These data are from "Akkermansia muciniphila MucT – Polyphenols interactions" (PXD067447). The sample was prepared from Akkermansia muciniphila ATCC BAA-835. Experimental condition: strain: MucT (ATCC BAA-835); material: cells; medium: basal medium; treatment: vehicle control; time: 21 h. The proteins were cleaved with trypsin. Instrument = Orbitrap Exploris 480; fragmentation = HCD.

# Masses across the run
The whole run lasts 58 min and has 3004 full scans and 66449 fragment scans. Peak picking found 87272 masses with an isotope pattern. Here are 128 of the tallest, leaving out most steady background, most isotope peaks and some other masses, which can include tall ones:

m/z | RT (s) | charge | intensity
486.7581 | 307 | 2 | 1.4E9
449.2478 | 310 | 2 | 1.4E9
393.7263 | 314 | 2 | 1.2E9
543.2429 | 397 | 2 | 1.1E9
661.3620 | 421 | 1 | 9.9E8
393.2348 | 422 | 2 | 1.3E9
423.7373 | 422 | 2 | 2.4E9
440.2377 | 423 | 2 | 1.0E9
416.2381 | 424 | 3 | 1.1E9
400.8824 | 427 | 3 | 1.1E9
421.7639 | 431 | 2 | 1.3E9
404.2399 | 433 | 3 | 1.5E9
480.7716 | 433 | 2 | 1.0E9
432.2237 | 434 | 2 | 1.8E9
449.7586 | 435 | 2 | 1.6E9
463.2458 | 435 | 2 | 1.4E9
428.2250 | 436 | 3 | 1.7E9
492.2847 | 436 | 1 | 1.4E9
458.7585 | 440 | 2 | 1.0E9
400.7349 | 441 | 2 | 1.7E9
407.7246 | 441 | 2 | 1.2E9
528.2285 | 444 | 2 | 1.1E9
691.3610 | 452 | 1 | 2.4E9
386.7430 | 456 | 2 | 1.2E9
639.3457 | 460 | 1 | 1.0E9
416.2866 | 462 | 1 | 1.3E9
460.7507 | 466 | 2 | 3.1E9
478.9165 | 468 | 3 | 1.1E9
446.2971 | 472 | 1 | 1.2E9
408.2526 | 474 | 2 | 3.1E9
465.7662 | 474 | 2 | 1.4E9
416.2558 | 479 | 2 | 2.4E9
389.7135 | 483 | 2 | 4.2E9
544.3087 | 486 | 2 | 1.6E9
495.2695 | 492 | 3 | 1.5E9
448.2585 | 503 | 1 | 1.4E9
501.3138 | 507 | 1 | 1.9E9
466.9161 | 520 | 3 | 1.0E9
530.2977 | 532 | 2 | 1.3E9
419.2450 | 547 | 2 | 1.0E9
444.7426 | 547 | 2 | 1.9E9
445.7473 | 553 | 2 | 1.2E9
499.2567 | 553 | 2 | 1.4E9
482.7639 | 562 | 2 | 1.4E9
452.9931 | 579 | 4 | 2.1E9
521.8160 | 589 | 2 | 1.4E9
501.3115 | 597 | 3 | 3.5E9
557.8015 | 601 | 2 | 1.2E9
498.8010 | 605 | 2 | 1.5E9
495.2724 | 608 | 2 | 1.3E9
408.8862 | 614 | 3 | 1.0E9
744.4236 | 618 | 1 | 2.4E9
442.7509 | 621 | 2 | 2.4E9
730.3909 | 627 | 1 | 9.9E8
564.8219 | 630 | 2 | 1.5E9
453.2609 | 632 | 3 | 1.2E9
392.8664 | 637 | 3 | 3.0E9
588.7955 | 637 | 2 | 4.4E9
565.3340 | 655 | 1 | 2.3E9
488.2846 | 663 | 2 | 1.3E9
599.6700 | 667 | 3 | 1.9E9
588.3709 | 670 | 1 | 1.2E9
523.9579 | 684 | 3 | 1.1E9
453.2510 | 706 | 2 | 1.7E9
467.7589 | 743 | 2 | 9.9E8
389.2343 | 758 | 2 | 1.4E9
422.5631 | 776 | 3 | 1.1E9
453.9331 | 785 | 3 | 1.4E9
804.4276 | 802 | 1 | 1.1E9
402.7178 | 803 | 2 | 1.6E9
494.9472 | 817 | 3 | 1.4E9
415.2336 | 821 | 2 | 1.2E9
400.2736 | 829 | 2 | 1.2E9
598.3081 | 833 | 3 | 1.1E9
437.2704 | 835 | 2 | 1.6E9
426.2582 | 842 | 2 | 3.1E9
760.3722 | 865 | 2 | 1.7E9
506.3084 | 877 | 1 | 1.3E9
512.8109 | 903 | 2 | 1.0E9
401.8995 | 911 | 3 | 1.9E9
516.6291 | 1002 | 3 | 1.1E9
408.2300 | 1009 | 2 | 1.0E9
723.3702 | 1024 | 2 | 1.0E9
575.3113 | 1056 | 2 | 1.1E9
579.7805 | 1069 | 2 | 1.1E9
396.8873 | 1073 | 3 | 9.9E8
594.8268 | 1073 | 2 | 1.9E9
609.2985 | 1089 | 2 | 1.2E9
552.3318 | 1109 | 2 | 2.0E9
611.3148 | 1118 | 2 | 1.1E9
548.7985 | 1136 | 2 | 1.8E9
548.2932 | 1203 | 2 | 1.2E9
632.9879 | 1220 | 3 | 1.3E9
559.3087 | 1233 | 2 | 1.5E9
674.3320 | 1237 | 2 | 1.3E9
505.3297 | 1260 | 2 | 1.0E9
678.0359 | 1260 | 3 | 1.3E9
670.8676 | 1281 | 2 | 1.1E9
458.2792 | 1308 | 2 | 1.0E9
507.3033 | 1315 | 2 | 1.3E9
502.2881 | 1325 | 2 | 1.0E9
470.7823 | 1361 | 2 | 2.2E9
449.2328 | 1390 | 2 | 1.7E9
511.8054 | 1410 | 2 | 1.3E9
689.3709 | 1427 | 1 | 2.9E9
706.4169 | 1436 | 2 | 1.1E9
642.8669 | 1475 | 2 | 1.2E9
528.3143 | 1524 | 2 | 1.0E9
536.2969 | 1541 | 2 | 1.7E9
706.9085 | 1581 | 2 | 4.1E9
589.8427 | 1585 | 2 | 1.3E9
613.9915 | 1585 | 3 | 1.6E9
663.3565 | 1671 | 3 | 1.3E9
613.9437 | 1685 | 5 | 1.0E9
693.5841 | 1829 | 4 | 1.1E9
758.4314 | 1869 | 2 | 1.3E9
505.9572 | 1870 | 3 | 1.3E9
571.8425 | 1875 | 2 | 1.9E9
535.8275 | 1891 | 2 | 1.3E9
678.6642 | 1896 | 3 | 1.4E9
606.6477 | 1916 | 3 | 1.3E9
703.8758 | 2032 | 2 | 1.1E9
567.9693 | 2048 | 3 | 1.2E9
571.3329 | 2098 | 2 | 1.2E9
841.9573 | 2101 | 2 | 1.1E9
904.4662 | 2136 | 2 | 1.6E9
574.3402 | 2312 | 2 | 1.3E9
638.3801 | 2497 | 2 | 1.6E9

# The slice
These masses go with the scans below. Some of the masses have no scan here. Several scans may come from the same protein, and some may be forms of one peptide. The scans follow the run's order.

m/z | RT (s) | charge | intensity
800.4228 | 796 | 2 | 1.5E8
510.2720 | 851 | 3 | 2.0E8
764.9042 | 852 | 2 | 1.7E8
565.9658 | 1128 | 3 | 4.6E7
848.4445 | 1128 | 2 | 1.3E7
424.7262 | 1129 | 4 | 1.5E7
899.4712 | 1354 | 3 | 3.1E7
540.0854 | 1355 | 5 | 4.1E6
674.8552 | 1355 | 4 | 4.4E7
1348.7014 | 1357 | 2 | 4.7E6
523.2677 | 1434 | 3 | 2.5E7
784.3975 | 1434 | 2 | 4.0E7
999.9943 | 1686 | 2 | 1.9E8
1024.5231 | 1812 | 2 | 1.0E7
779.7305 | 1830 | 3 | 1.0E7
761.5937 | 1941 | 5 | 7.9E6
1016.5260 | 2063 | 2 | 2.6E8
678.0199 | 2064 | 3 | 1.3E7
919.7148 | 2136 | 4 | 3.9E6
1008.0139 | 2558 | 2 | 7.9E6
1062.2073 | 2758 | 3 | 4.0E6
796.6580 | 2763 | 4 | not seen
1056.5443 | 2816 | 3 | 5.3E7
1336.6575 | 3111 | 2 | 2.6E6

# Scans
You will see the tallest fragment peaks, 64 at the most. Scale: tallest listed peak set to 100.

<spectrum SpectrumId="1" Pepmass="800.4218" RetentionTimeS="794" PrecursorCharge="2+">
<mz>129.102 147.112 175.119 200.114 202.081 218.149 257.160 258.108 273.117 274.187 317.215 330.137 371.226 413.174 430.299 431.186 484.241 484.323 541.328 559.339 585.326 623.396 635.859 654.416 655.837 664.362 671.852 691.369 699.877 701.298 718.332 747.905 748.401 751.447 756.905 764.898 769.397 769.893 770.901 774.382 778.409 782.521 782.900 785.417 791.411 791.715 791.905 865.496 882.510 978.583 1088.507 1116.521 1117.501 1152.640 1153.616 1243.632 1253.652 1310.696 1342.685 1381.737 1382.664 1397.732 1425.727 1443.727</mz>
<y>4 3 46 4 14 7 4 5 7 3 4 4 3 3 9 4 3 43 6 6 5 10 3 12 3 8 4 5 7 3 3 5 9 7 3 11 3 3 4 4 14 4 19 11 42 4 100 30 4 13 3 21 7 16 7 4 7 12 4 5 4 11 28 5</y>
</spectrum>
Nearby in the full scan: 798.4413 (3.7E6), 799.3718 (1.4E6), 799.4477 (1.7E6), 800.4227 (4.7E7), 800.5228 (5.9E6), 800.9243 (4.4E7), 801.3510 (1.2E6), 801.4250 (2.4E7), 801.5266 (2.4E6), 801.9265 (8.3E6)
Peak identities:
m/z 175.119: y1
m/z 202.081: b2
m/z 257.160: y2-17
m/z 273.117: b3
m/z 274.187: y2
m/z 330.137: b4
m/z 413.174: b5-18
m/z 431.186: b5
m/z 484.323: y4
m/z 585.326: y9^2
m/z 623.396: y5-17
m/z 635.859: y10^2
m/z 664.362: y11^2
m/z 691.369: y12-17^2
m/z 699.877: y12^2
m/z 701.298: b7-17
m/z 718.332: b7
m/z 747.905: y13-18^2
m/z 748.401: y13-17^2
m/z 751.447: y6-17
m/z 756.905: y13^2
m/z 791.411: parent-18^2
m/z 791.905: parent-17^2
m/z 865.496: y7-17
m/z 882.510: y7
m/z 978.583: y8-17
m/z 1116.521: b10
m/z 1152.640: y9-17
m/z 1310.696: y11-17
m/z 1381.737: y12-17
m/z 1397.732: a13
m/z 1425.727: b13
Peptide candidates:
1) SNAGTC(+71.04)INQRPIVR (confidence 0.75)
2) anything else (confidence 0.25)

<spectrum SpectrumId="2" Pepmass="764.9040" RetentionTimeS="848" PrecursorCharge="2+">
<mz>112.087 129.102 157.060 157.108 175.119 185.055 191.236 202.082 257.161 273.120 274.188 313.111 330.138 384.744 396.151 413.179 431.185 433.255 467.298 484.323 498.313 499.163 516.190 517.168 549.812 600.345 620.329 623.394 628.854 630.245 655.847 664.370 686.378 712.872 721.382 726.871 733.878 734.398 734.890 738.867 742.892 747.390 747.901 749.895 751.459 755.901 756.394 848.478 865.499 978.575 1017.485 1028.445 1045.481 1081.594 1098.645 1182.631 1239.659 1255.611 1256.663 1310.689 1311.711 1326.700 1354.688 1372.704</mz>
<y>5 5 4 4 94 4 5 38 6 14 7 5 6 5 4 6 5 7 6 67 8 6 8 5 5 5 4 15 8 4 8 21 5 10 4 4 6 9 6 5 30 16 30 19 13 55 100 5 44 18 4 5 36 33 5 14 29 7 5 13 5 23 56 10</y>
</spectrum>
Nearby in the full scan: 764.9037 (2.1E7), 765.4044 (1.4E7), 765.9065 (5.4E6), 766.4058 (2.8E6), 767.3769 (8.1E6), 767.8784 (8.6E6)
Peak identities:
m/z 112.087: immonium R-17
m/z 157.108: y1-18
m/z 175.119: y1
m/z 185.055: b2-17
m/z 202.082: b2
m/z 257.161: y2-17
m/z 273.120: b3
m/z 274.188: y2
m/z 313.111: b4-17
m/z 330.138: b4
m/z 413.179: b5-18
m/z 431.185: b5
m/z 433.255: y7-17^2
m/z 467.298: y4-17
m/z 484.323: y4
m/z 498.313: y8^2
m/z 516.190: b6-18
m/z 517.168: b6-17
m/z 549.812: y9^2
m/z 600.345: y10^2
m/z 620.329: y11-17^2
m/z 623.394: y5-17
m/z 628.854: y11^2
m/z 630.245: b7-17
m/z 655.847: y12-17^2
m/z 664.370: y12^2
m/z 712.872: y13-17^2
m/z 721.382: y13^2
m/z 751.459: y6-17
m/z 755.901: parent-18^2
m/z 756.394: parent-17^2
m/z 865.499: y7-17
m/z 978.575: y8-17
m/z 1017.485: a10
m/z 1028.445: b10-17
m/z 1045.481: b10
m/z 1081.594: y9-17
m/z 1182.631: y10-17
m/z 1239.659: y11-17
m/z 1255.611: b12
m/z 1310.689: y12-17
m/z 1326.700: a13
m/z 1354.688: b13
Peptide candidates:
1) SNAGTCINQRPIVR (confidence 0.99)

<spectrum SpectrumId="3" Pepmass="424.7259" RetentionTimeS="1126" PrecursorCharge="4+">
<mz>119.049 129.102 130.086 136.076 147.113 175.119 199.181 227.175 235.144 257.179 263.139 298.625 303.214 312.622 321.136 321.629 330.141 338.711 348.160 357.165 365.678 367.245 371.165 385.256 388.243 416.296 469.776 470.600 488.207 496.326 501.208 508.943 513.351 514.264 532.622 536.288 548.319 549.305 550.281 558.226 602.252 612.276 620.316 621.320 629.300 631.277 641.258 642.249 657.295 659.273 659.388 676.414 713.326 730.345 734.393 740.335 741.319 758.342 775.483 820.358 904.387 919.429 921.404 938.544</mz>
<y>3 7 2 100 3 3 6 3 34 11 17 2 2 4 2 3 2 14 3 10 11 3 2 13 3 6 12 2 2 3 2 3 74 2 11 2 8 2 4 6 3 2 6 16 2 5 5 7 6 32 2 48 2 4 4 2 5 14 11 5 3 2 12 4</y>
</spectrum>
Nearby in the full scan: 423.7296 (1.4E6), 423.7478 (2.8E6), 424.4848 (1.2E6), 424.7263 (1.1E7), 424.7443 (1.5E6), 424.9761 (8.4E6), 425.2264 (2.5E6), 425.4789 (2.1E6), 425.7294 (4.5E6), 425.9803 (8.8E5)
Peak identities:
m/z 129.102: y1-18
m/z 130.086: y1-17
m/z 136.076: immonium Y
m/z 147.113: y1
m/z 235.144: internal-VY-28
m/z 257.179: y4^2
m/z 263.139: internal-VY
m/z 303.214: y2
m/z 321.136: b6-18^2
m/z 321.629: b6-17^2
m/z 330.141: b6^2
m/z 338.711: y5^2
m/z 367.245: internal-PLR
m/z 371.165: b7-17^2
m/z 388.243: y6^2
m/z 416.296: y3
m/z 469.776: y7^2
m/z 488.207: b4
m/z 496.326: y4-17
m/z 501.208: internal-DRDN
m/z 513.351: y4
m/z 602.252: b5
m/z 631.277: a6
m/z 641.258: b6-18
m/z 642.249: b6-17
m/z 659.273: b6
m/z 659.388: y5-17
m/z 676.414: y5
m/z 730.345: a7
m/z 740.335: b7-18
m/z 741.319: b7-17
m/z 758.342: b7
m/z 775.483: y6
m/z 921.404: b8
m/z 938.544: y7
Peptide candidates:
1) TDRDNGVYVYPLRK (confidence 0.99)

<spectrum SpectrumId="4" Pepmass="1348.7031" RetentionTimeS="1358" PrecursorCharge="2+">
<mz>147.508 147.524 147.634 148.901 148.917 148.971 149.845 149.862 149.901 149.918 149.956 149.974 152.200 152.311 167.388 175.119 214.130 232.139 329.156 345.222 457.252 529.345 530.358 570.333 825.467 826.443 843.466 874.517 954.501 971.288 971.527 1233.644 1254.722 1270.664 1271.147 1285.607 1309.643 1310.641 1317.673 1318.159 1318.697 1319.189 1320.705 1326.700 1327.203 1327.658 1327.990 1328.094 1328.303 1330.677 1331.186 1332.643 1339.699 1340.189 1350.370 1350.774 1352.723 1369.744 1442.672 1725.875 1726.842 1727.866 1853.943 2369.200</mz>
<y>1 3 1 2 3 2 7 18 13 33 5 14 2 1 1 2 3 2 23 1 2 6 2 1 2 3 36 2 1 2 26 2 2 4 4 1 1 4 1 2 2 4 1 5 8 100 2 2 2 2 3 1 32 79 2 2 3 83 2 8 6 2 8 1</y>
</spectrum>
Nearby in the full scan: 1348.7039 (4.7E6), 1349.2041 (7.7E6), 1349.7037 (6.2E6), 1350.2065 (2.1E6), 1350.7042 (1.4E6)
Peak identities:
m/z 175.119: y1
m/z 214.130: b2
m/z 232.139: y2
m/z 329.156: b3
m/z 345.222: y3
m/z 457.252: b4
m/z 529.345: y5
m/z 570.333: b5
m/z 826.443: y8-17
m/z 843.466: y8
m/z 954.501: b9-17
m/z 971.527: b9
m/z 1254.722: b12
m/z 1309.643: y13-18
m/z 1310.641: y13-17
m/z 1327.658: y13
m/z 1339.699: parent-18^2
m/z 1340.189: parent-17^2
m/z 1352.723: b13-17
m/z 1369.744: b13
m/z 1442.672: y14
m/z 1725.875: y17
m/z 1853.943: b18
Peptide candidates:
1) RGDKIKTGDVLADGPNTDQGELALGR (confidence 0.99)

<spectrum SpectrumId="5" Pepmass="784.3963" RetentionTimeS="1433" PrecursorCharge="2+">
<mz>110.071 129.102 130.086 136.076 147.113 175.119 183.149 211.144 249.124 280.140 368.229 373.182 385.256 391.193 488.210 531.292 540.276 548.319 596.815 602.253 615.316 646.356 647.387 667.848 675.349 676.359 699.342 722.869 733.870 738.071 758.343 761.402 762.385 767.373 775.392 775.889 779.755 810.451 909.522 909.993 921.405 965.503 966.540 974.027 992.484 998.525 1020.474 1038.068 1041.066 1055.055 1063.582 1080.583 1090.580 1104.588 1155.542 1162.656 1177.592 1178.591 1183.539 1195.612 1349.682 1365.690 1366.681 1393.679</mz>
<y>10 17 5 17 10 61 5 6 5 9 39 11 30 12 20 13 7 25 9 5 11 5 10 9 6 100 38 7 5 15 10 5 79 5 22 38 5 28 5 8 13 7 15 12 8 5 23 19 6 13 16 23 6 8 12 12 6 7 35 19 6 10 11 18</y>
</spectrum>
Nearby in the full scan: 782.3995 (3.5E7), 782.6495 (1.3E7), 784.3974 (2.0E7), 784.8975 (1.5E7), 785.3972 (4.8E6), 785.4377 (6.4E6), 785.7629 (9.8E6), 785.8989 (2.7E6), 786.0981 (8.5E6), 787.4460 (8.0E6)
Compared with scan 3, the neutral mass is about 128.10 Da lighter. The peaks in common include scan 3's b4, b5, b7 and b8. Moved by the same mass: that scan's y2 to 175.119 (y1 here), y4 to 385.256 (y3 here), y5 to 548.319 (y4 here), y6 to 647.387 (y5 here), y7 to 810.451 (y6 here).
Peak identities:
m/z 136.076: immonium Y
m/z 175.119: y1
m/z 183.149: internal-PL-28
m/z 211.144: internal-PL
m/z 368.229: y3-17
m/z 373.182: b3
m/z 385.256: y3
m/z 488.210: b4
m/z 531.292: y4-17
m/z 548.319: y4
m/z 602.253: b5
m/z 647.387: y5
m/z 667.848: y11-17^2
m/z 676.359: y11^2
m/z 733.870: y12^2
m/z 758.343: b7
m/z 775.392: parent-18^2
m/z 775.889: parent-17^2
m/z 810.451: y6
m/z 909.522: y7
m/z 921.405: b8
m/z 966.540: y8
m/z 992.484: a9
m/z 1020.474: b9
m/z 1080.583: y9
m/z 1155.542: a10
m/z 1177.592: y10-18
m/z 1178.591: y10-17
m/z 1183.539: b10
m/z 1195.612: y10
m/z 1393.679: b12
Peptide candidates:
1) TDRDNGVYVYPLR (confidence 0.99)

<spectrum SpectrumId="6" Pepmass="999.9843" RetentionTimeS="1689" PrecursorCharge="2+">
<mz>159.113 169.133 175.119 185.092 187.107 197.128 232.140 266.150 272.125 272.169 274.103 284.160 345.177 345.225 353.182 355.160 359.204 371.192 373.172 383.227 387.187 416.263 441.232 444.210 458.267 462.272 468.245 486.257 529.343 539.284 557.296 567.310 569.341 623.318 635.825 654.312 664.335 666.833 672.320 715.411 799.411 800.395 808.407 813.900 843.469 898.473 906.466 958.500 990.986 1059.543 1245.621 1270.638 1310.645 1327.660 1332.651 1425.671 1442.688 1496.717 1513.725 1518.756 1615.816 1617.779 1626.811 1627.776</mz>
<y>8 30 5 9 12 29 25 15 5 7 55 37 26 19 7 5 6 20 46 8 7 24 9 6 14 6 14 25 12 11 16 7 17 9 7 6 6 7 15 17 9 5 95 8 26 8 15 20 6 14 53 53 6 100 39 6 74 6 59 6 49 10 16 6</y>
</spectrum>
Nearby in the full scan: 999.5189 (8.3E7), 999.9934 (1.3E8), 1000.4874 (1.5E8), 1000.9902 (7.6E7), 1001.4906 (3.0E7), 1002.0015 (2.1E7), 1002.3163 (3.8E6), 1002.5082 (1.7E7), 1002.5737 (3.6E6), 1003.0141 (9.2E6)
Compared with scan 4, this peptide measures about 697.44 Da lighter. Recurring here: scan 4's y1, y2, y3, y5, y8, y13 and y14. Shifted by that mass: that scan's b12 to 557.296 (b6 here), b13 to 672.320 (b7 here).
Peak identities:
m/z 175.119: y1
m/z 232.140: y2
m/z 272.125: internal-GDV
m/z 274.103: b3
m/z 345.177: a4
m/z 345.225: y3
m/z 355.160: b4-18
m/z 371.192: internal-GELA
m/z 373.172: b4
m/z 416.263: y4
m/z 468.245: b5-18
m/z 486.257: b5
m/z 529.343: y5
m/z 539.284: b6-18
m/z 557.296: b6
m/z 635.825: y12^2
m/z 654.312: b7-18
m/z 664.335: y13^2
m/z 672.320: b7
m/z 715.411: y7
m/z 843.469: y8
m/z 958.500: y9
m/z 990.986: parent-18^2
m/z 1059.543: y10
m/z 1270.638: y12
m/z 1310.645: y13-17
m/z 1327.660: y13
m/z 1425.671: y14-17
m/z 1442.688: y14
m/z 1513.725: y15
m/z 1626.811: y16
Peptide candidates:
1) TGDVLADGPNTDQGELALGR (confidence 0.90)
Likely also present: SVPVPSVSPSYNNTPLSPR (2+), giving b2 187.107, b3 284.160, y3 359.204, b4 383.227, b6 567.310, y5 569.341, y8 898.473, y11 1245.621, y12 1332.651, y14 1518.756, y15 1615.816

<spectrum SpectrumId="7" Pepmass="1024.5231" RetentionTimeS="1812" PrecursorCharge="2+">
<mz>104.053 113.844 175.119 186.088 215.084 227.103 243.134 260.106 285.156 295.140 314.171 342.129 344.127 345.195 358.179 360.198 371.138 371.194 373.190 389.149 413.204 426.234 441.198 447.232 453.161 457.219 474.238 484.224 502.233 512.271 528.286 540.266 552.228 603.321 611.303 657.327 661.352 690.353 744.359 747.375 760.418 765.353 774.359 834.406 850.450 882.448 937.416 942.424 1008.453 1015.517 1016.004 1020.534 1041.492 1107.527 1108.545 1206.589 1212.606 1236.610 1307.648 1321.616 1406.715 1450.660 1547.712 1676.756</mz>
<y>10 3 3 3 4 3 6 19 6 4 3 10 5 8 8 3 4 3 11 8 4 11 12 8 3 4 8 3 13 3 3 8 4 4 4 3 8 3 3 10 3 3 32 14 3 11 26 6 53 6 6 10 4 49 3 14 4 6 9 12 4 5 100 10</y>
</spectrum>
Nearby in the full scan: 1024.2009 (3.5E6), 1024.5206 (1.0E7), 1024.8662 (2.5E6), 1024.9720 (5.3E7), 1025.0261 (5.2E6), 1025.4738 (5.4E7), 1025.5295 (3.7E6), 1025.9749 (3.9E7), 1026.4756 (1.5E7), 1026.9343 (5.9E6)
Peak identities:
m/z 104.053: immonium M
m/z 186.088: b2
m/z 285.156: b3
m/z 661.352: y7
m/z 760.418: y8
m/z 850.450: y17-64^2
m/z 882.448: y17^2
m/z 1015.517: parent-18^2
m/z 1016.004: parent-17^2
m/z 1020.534: y10
m/z 1236.610: y12
m/z 1307.648: y13
m/z 1406.715: y14
Peptide candidates:
1) QGVPLM(+15.99)VAESPYVGTGIEGK (confidence 0.90)
Likely also present: AGMLEPEDVVACSGSGVSGAGR (2+), giving y1 175.119, b3 260.106, y4 360.198, b4 373.190, y5 447.232, b5 502.233, y7 603.321, y8 690.353, y9 747.375, y10 834.406, y11 937.416, b9 942.424, y12 1008.453, b10 1041.492, y13 1107.527, y14 1206.589, y15 1321.616, y16 1450.660, y17 1547.712, y18 1676.756

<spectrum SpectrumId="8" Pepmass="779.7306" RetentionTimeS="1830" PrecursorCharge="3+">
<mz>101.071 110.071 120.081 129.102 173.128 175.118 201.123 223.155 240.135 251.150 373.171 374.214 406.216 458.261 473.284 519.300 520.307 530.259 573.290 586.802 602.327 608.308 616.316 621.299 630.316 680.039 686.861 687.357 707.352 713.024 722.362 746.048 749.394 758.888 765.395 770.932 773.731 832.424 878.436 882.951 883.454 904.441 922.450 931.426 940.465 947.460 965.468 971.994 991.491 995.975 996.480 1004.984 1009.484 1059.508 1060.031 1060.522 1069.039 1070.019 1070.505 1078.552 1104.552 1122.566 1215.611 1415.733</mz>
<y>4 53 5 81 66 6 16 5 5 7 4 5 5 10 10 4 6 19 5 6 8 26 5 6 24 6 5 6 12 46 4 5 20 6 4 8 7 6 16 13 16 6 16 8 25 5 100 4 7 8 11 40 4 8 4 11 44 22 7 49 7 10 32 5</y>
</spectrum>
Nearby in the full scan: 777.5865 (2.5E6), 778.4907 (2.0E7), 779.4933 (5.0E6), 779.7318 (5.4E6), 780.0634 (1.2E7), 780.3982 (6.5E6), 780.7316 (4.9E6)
Peak identities:
m/z 101.071: immonium Q
m/z 110.071: immonium H
m/z 120.081: immonium F
m/z 173.128: a2
m/z 175.118: y1
m/z 201.123: b2
m/z 223.155: internal-IH-28
m/z 251.150: internal-IH
m/z 373.171: internal-KED
m/z 374.214: y3
m/z 458.261: b4
m/z 473.284: y4
m/z 573.290: b5
m/z 602.327: y5
m/z 608.308: y10^2
m/z 630.316: b11^2
m/z 686.861: b12^2
m/z 687.357: b12^2 13C
m/z 713.024: y18^3
m/z 746.048: y19^3
m/z 749.394: y6
m/z 758.888: y13^2
m/z 773.731: parent-18^3
m/z 832.424: y14^2
m/z 878.436: y7
m/z 882.951: y15^2
m/z 883.454: y15^2 13C
m/z 904.441: b8-18
m/z 922.450: b8
m/z 940.465: y16^2
m/z 947.460: y8-18
m/z 965.468: y8
m/z 995.975: y17-18^2
m/z 996.480: y17-17^2
m/z 1004.984: y17^2
m/z 1009.484: b9
m/z 1060.031: y18-18^2
m/z 1069.039: y18^2
m/z 1078.552: y9
m/z 1104.552: b10-18
m/z 1122.566: b10
m/z 1215.611: y10
m/z 1415.733: y12
Peptide candidates:
1) TVKEDTFTSIHISEFEVQAR (confidence 0.99)

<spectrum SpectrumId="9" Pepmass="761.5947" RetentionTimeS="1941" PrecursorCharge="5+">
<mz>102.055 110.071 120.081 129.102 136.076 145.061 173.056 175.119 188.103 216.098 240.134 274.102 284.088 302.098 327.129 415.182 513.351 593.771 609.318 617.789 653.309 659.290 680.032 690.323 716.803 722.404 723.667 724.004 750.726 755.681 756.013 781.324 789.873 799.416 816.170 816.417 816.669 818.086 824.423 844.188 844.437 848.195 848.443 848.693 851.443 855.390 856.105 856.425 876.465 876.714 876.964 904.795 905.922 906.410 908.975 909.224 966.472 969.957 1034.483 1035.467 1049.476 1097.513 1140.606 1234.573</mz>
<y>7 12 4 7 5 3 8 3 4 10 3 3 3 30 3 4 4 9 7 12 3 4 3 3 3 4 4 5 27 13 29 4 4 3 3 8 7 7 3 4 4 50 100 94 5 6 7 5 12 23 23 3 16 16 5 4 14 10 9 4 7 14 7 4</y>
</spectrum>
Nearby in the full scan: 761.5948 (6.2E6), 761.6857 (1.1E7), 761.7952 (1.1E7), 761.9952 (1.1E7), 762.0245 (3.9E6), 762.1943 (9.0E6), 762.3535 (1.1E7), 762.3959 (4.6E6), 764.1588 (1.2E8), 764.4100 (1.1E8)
Peak identities:
m/z 102.055: immonium E
m/z 120.081: immonium F
m/z 129.102: y1-18
m/z 136.076: immonium Y
m/z 145.061: a2
m/z 173.056: b2
m/z 274.102: a3
m/z 284.088: b3-18
m/z 302.098: b3
m/z 415.182: b4
m/z 513.351: y4
m/z 680.032: y17^3
m/z 750.726: y19^3
m/z 818.086: y21^3
m/z 848.443: y14^2
m/z 904.795: y23^3
Peptide candidates:
1) DGELPVRPEVFLSDPDSVRTDRDNGVYVYPLRK (confidence 0.90)
Likely also present: NTEKTMMAAAHMDEIGFMVR (3+), giving y1 175.119, b2 216.098, y5 609.318, y6 722.404, y7 851.443, y8 966.472, b10 1049.476, y9 1097.513, y10 1234.573

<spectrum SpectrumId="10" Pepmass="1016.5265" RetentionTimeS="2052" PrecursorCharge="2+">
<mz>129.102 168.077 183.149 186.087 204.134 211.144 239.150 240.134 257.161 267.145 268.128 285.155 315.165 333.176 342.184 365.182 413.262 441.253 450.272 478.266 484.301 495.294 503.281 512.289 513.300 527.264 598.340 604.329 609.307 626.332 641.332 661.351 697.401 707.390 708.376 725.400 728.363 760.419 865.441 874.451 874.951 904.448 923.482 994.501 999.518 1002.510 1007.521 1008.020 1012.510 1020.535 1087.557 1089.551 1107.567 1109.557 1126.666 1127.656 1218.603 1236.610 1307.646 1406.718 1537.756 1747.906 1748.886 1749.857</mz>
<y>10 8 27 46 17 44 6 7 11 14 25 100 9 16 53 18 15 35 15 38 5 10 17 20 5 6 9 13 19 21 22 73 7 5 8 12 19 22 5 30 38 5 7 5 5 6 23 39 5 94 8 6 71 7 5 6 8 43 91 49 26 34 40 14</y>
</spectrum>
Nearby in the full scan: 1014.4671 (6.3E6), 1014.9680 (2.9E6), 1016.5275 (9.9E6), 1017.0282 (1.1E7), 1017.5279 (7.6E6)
Relative to scan 7, the neutral mass is about 15.99 Da lighter. Recurring here: scan 7's b2, b3, y7, y8, y10, y12, y13 and y14. Moved by the same mass, divided by the ion's charge: that scan's y17^2 to 874.451.
Peak identities:
m/z 129.102: y1-18
m/z 168.077: b2-18
m/z 183.149: internal-PL-28
m/z 186.087: b2
m/z 204.134: y2
m/z 211.144: internal-PL
m/z 257.161: a3
m/z 267.145: b3-18
m/z 268.128: b3-17
m/z 285.155: b3
m/z 315.165: y3-18
m/z 333.176: y3
m/z 342.184: internal-PLM
m/z 365.182: b4-17
m/z 441.253: internal-VPLM
m/z 478.266: b5-17
m/z 495.294: b5
m/z 503.281: y5
m/z 512.289: internal-PLMVA
m/z 598.340: a6
m/z 604.329: y6
m/z 609.307: b6-17
m/z 626.332: b6
m/z 641.332: internal-PLMVAE
m/z 661.351: y7
m/z 697.401: a7
m/z 707.390: b7-18
m/z 708.376: b7-17
m/z 725.400: b7
m/z 760.419: y8
m/z 865.441: y17-18^2
m/z 874.451: y17^2
m/z 874.951: y17^2 13C
m/z 923.482: y9
m/z 994.501: b10-18
m/z 1007.521: parent-18^2
m/z 1008.020: parent-18^2 13C
m/z 1012.510: b10
m/z 1020.535: y10
m/z 1089.551: y11-18
m/z 1107.567: y11
m/z 1109.557: b11
m/z 1218.603: y12-18
m/z 1236.610: y12
m/z 1307.646: y13
m/z 1406.718: y14
m/z 1537.756: y15
m/z 1747.906: y17
Peptide candidates:
1) QGVPLMVAESPYVGTGIEGK (confidence 0.99)

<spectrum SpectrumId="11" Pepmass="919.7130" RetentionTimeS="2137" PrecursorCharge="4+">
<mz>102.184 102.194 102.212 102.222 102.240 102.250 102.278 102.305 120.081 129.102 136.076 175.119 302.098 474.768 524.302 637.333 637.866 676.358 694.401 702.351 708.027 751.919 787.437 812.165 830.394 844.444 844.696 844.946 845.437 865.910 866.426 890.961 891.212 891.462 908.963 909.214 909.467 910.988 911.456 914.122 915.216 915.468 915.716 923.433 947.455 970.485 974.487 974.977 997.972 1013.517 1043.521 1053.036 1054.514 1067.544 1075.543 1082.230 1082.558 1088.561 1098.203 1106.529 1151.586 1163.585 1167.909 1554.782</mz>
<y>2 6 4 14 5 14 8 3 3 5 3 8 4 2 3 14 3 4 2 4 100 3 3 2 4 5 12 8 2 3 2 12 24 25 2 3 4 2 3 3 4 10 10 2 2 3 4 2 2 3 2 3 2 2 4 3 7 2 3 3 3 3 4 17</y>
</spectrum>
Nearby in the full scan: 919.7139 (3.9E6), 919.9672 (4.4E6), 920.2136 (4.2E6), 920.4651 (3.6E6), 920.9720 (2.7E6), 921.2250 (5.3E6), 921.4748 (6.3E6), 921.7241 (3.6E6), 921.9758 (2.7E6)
Relative to scan 9, the neutral mass is about 128.11 Da lighter. Recurring here: scan 9's b3. Shifted by that mass, divided by the ion's charge: that scan's y17^3 to 637.333 (y16^3 here), y19^3 to 708.027 (y18^3 here).
Peak identities:
m/z 120.081: immonium F
m/z 136.076: immonium Y
m/z 175.119: y1
m/z 302.098: b3
m/z 637.333: y16^3
m/z 676.358: y11^2
m/z 708.027: y18^3
m/z 844.444: y29^4
m/z 844.696: y29^4 13C
m/z 844.946: y29^4 13C2
m/z 890.961: y31^4
m/z 891.212: y31^4 13C
m/z 891.462: y31^4 13C2
m/z 915.216: parent-18^4
m/z 915.468: parent-18^4 13C
m/z 915.716: parent-18^4 13C2
m/z 970.485: y25^3
m/z 1043.521: b28^3
m/z 1075.543: b10-17
m/z 1167.909: b31^3
m/z 1554.782: b14
Peptide candidates:
1) DGELPVRPEVFLSDPDSVRTDRDNGVYVYPLR (confidence 0.60)
2) anything else (confidence 0.40)

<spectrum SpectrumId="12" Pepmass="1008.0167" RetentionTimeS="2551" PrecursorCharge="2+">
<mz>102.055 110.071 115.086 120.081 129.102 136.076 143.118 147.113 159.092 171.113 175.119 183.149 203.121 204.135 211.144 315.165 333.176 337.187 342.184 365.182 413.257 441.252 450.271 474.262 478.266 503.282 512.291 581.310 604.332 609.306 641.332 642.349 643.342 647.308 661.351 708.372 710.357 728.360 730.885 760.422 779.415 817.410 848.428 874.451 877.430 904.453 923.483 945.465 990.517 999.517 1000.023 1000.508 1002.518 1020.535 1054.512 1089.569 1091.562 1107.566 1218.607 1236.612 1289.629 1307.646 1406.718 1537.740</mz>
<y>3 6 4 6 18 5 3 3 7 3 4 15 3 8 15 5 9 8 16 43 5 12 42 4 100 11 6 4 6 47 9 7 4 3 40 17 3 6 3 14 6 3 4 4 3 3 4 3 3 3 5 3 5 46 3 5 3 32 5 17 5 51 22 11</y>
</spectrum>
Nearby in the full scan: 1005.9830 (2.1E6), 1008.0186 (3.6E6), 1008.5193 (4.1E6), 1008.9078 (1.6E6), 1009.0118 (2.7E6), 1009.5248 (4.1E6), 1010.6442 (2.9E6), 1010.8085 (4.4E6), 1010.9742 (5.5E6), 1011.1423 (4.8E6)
Against scan 10, this peptide measures about 17.02 Da lighter. Shared peaks include that scan's y8, y9, y10, y11, y12, y13, y14 and y17^2. Shifted by that mass: that scan's b5 to 478.266, b6 to 609.306, b7 to 708.372.
Peak identities:
m/z 102.055: immonium E
m/z 129.102: y1-18
m/z 136.076: immonium Y
m/z 143.118: internal-VA-28
m/z 147.113: y1
m/z 171.113: internal-VA
m/z 183.149: internal-PL-28
m/z 204.135: y2
m/z 211.144: internal-PL
m/z 315.165: y3-18
m/z 333.176: y3
m/z 337.187: a4
m/z 342.184: internal-PLM
m/z 365.182: b4
m/z 441.252: internal-VPLM
m/z 450.271: a5
m/z 478.266: b5
m/z 503.282: y5
m/z 512.291: internal-PLMVA
m/z 581.310: a6
m/z 604.332: y6
m/z 609.306: b6
m/z 641.332: internal-PLMVAE
m/z 643.342: y7-18
m/z 661.351: y7
m/z 708.372: b7
m/z 760.422: y8
m/z 779.415: b8
m/z 817.410: y16-17^2
m/z 874.451: y17^2
m/z 923.483: y9
m/z 1002.518: y10-18
m/z 1020.535: y10
m/z 1107.566: y11
m/z 1218.607: y12-18
m/z 1236.612: y12
m/z 1289.629: y13-18
m/z 1307.646: y13
m/z 1406.718: y14
Peptide candidates:
1) (-17.03)-QGVPLMVAESPYVGTGIEGK (confidence 0.99)

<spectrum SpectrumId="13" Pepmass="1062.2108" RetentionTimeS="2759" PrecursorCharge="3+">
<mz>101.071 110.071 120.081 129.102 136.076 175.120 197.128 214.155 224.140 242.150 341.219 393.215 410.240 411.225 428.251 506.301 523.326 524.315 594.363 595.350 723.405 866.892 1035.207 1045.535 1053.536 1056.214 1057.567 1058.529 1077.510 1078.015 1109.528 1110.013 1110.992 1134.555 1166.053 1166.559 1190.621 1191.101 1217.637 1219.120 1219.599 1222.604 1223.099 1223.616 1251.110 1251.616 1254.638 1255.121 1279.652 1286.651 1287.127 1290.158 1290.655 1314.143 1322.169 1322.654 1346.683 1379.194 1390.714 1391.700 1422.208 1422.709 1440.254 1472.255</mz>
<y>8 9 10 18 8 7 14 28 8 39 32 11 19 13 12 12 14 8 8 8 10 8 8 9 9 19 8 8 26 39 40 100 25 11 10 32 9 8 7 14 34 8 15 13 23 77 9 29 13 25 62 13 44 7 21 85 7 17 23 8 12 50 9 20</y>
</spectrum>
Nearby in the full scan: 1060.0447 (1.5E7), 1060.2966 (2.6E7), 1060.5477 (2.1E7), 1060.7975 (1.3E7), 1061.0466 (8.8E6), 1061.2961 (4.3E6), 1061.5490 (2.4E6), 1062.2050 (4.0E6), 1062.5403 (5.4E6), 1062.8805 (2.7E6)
Peak identities:
m/z 101.071: a1
m/z 110.071: immonium H
m/z 120.081: immonium F
m/z 175.120: y1
m/z 214.155: a2
m/z 224.140: b2-18
m/z 242.150: b2
m/z 341.219: b3
m/z 410.240: b4-18
m/z 411.225: b4-17
m/z 428.251: b4
m/z 523.326: b5-18
m/z 524.315: b5-17
m/z 594.363: b6-18
m/z 595.350: b6-17
m/z 723.405: b8-17
m/z 866.892: y15^2
m/z 1056.214: parent-18^3
m/z 1078.015: y19-64^2
m/z 1110.013: y19^2
m/z 1134.555: y20-64^2
m/z 1166.559: y20^2
m/z 1191.101: y21-64^2
m/z 1223.099: y21^2
m/z 1251.616: y22^2
m/z 1287.127: y23^2
m/z 1290.655: y24-64^2
m/z 1314.143: y24-17^2
m/z 1322.654: y24^2
m/z 1379.194: y25^2
m/z 1390.714: y26-64^2
m/z 1422.709: y26^2
m/z 1472.255: y27^2
Peptide candidates:
1) QLVSIAAGLIPFLEHDDAN(+0.98)RALM(+15.99)GSNMQR (confidence 0.50)
2) QLVSIAAGLIPFLEHDDANRALM(+15.99)GSN(+0.98)MQR (confidence 0.25)
3) QLVSIAAGLIPFLEHDDANRALM(+15.99)GSNMQ(+0.98)R (confidence 0.15)

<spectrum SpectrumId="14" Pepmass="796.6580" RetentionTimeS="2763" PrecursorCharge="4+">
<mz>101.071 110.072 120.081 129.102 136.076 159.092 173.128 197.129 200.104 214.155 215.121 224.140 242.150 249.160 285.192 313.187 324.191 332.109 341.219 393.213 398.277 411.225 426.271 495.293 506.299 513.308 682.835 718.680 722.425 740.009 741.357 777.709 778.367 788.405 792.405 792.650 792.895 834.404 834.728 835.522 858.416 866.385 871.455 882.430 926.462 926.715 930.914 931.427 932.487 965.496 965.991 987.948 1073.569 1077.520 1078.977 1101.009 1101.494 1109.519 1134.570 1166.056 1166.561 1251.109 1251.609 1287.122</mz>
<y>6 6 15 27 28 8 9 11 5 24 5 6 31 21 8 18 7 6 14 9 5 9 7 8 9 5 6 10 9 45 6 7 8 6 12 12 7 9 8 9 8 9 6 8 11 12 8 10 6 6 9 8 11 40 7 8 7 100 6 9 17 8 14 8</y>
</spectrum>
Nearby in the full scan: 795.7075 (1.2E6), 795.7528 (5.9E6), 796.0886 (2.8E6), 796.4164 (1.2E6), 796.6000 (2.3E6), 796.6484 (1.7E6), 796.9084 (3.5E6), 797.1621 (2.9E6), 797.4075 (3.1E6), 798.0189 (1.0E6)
Peak identities:
m/z 101.071: a1
m/z 110.072: immonium H
m/z 120.081: immonium F
m/z 200.104: internal-AAG
m/z 214.155: a2
m/z 224.140: b2-18
m/z 242.150: b2
m/z 313.187: internal-IAAG
m/z 324.191: b3-17
m/z 341.219: b3
m/z 411.225: b4-17
m/z 682.835: y12^2
m/z 722.425: b8-18
m/z 740.009: y19^3
m/z 777.709: y20^3
m/z 792.405: parent-17^4
m/z 792.650: parent-17^4 13C
m/z 792.895: parent-17^4 13C2
m/z 834.404: y22^3
m/z 866.385: y15^2
m/z 930.914: y16^2
m/z 1077.520: y19-64^2
m/z 1101.009: y19-17^2
m/z 1109.519: y19^2
m/z 1166.056: y20^2
m/z 1166.561: y20^2 13C
m/z 1251.109: y22^2
m/z 1251.609: y22^2 13C
Peptide candidates:
1) QLVSIAAGLIPFLEHDDANRALM(+15.99)GSNMQR (confidence 0.60)
2) QLVSIAAGLIPFLEHDDANRALMGSNM(+15.99)QR (confidence 0.30)
The fragments leave the site open.

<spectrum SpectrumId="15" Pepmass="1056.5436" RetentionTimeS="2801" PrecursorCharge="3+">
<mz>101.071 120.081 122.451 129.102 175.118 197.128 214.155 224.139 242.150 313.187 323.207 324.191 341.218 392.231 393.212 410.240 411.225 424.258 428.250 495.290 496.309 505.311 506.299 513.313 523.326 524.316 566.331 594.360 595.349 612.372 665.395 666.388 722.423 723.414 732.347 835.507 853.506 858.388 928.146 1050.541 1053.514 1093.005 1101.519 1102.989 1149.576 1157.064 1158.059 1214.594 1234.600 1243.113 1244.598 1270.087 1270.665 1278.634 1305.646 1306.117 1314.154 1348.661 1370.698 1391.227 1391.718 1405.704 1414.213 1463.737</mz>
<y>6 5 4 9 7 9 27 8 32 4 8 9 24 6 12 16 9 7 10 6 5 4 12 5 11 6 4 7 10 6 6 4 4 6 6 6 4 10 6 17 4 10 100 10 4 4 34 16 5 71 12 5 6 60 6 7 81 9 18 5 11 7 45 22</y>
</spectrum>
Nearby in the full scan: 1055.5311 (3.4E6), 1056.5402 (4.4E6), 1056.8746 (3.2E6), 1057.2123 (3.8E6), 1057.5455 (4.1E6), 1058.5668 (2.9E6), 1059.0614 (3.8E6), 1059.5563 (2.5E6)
Peak identities:
m/z 101.071: a1
m/z 120.081: immonium F
m/z 175.118: y1
m/z 214.155: a2
m/z 224.139: b2-18
m/z 242.150: b2
m/z 313.187: internal-IAAG
m/z 323.207: b3-18
m/z 324.191: b3-17
m/z 341.218: b3
m/z 410.240: b4-18
m/z 411.225: b4-17
m/z 428.250: b4
m/z 523.326: b5-18
m/z 524.316: b5-17
m/z 594.360: b6-18
m/z 595.349: b6-17
m/z 612.372: b6
m/z 665.395: b7-18
m/z 666.388: b7-17
m/z 722.423: b8-18
m/z 723.414: b8-17
m/z 732.347: y13^2
m/z 835.507: b9-18
m/z 853.506: b9
m/z 858.388: y15^2
m/z 1050.541: parent-18^3
m/z 1093.005: y19-17^2
m/z 1101.519: y19^2
m/z 1158.059: y20^2
m/z 1214.594: y21^2
m/z 1234.600: y22-17^2
m/z 1243.113: y22^2
m/z 1278.634: y23^2
m/z 1305.646: y24-17^2
m/z 1314.154: y24^2
m/z 1348.661: y12
m/z 1370.698: y25^2
m/z 1405.704: y26-17^2
m/z 1414.213: y26^2
m/z 1463.737: y27^2
Peptide candidates:
1) QLVSIAAGLIPFLEHDDANRALMGSNMQR (confidence 0.90)

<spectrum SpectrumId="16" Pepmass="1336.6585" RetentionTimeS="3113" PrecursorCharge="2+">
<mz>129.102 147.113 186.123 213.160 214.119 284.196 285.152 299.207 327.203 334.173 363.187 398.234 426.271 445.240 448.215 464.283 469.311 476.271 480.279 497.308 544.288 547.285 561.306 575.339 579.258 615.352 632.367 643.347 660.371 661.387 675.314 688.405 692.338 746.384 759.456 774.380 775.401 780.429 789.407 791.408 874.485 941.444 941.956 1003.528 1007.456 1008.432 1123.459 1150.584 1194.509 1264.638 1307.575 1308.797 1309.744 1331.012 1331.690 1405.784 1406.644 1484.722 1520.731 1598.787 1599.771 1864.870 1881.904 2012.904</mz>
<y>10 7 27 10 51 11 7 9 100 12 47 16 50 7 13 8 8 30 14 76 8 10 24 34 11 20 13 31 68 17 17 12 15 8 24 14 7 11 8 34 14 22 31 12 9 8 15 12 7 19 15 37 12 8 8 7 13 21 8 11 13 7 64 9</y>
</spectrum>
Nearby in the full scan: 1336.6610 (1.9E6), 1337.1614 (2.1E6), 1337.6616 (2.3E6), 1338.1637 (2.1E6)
Peak identities:
m/z 129.102: y1-18
m/z 147.113: y1
m/z 186.123: a2
m/z 213.160: internal-VL
m/z 214.119: b2
m/z 284.196: internal-LVA
m/z 299.207: a3
m/z 327.203: b3
m/z 334.173: internal-VAY
m/z 363.187: y3
m/z 426.271: b4
m/z 469.311: a5
m/z 476.271: y4
m/z 480.279: b5-17
m/z 497.308: b5
m/z 575.339: y5
m/z 643.347: b6-17
m/z 660.371: b6
m/z 759.456: y7
m/z 774.380: b7-17
m/z 791.408: b7
m/z 874.485: y8
m/z 941.444: y16^2
m/z 1003.528: y9
m/z 1150.584: y10
m/z 1264.638: y11
m/z 1484.722: y13
m/z 1864.870: y16-17
m/z 1881.904: y16
Peptide candidates:
1) NVLVAYMPWNGYNFEDAIVISEK (confidence 0.99)

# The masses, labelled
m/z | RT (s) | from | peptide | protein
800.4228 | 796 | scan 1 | SNAGTC(+71.04)INQRPIVR (uncertain) | rpoB, if the peptide is right
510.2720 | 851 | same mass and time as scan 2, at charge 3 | SNAGTCINQRPIVR | rpoB
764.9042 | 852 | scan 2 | SNAGTCINQRPIVR | rpoB
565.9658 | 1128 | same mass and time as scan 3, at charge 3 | TDRDNGVYVYPLRK | rpoB
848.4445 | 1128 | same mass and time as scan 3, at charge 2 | TDRDNGVYVYPLRK | rpoB
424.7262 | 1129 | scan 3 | TDRDNGVYVYPLRK | rpoB
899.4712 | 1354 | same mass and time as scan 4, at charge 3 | RGDKIKTGDVLADGPNTDQGELALGR | rpoB
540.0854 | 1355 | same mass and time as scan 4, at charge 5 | RGDKIKTGDVLADGPNTDQGELALGR | rpoB
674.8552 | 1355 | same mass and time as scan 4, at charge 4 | RGDKIKTGDVLADGPNTDQGELALGR | rpoB
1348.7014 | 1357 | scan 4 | RGDKIKTGDVLADGPNTDQGELALGR | rpoB
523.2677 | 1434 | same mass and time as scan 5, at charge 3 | TDRDNGVYVYPLR | rpoB
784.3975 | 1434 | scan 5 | TDRDNGVYVYPLR | rpoB
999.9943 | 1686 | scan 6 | TGDVLADGPNTDQGELALGR | rpoB
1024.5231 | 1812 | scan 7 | QGVPLM(+15.99)VAESPYVGTGIEGK | rpoB
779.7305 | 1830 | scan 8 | TVKEDTFTSIHISEFEVQAR | rpoB
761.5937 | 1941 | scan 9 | DGELPVRPEVFLSDPDSVRTDRDNGVYVYPLRK | rpoB
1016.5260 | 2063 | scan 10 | QGVPLMVAESPYVGTGIEGK | rpoB
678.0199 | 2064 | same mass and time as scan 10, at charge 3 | QGVPLMVAESPYVGTGIEGK | rpoB
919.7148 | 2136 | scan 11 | DGELPVRPEVFLSDPDSVRTDRDNGVYVYPLR (uncertain) | rpoB, if the peptide is right
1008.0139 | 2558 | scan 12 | (-17.03)-QGVPLMVAESPYVGTGIEGK | rpoB
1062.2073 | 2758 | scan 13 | QLVSIAAGLIPFLEHDDAN(+0.98)RALM(+15.99)GSNMQR (uncertain) | rpoB
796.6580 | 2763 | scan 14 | QLVSIAAGLIPFLEHDDANRALM(+15.99)GSNMQR (site uncertain) | rpoB
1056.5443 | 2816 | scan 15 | QLVSIAAGLIPFLEHDDANRALMGSNMQR | rpoB
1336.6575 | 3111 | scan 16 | NVLVAYMPWNGYNFEDAIVISEK | rpoB

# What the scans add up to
- Scans 2, 3, 4, 5, 6, 7, 8, 9, 10, 12, 13, 14, 15 and 16: 10 peptides of DNA-directed RNA polymerase subunit beta (rpoB, B2UQY2). These scans cover residues 593-641, 671-703 and 707-789 of its 1312 residues. Scans 1 and 11 may belong here too.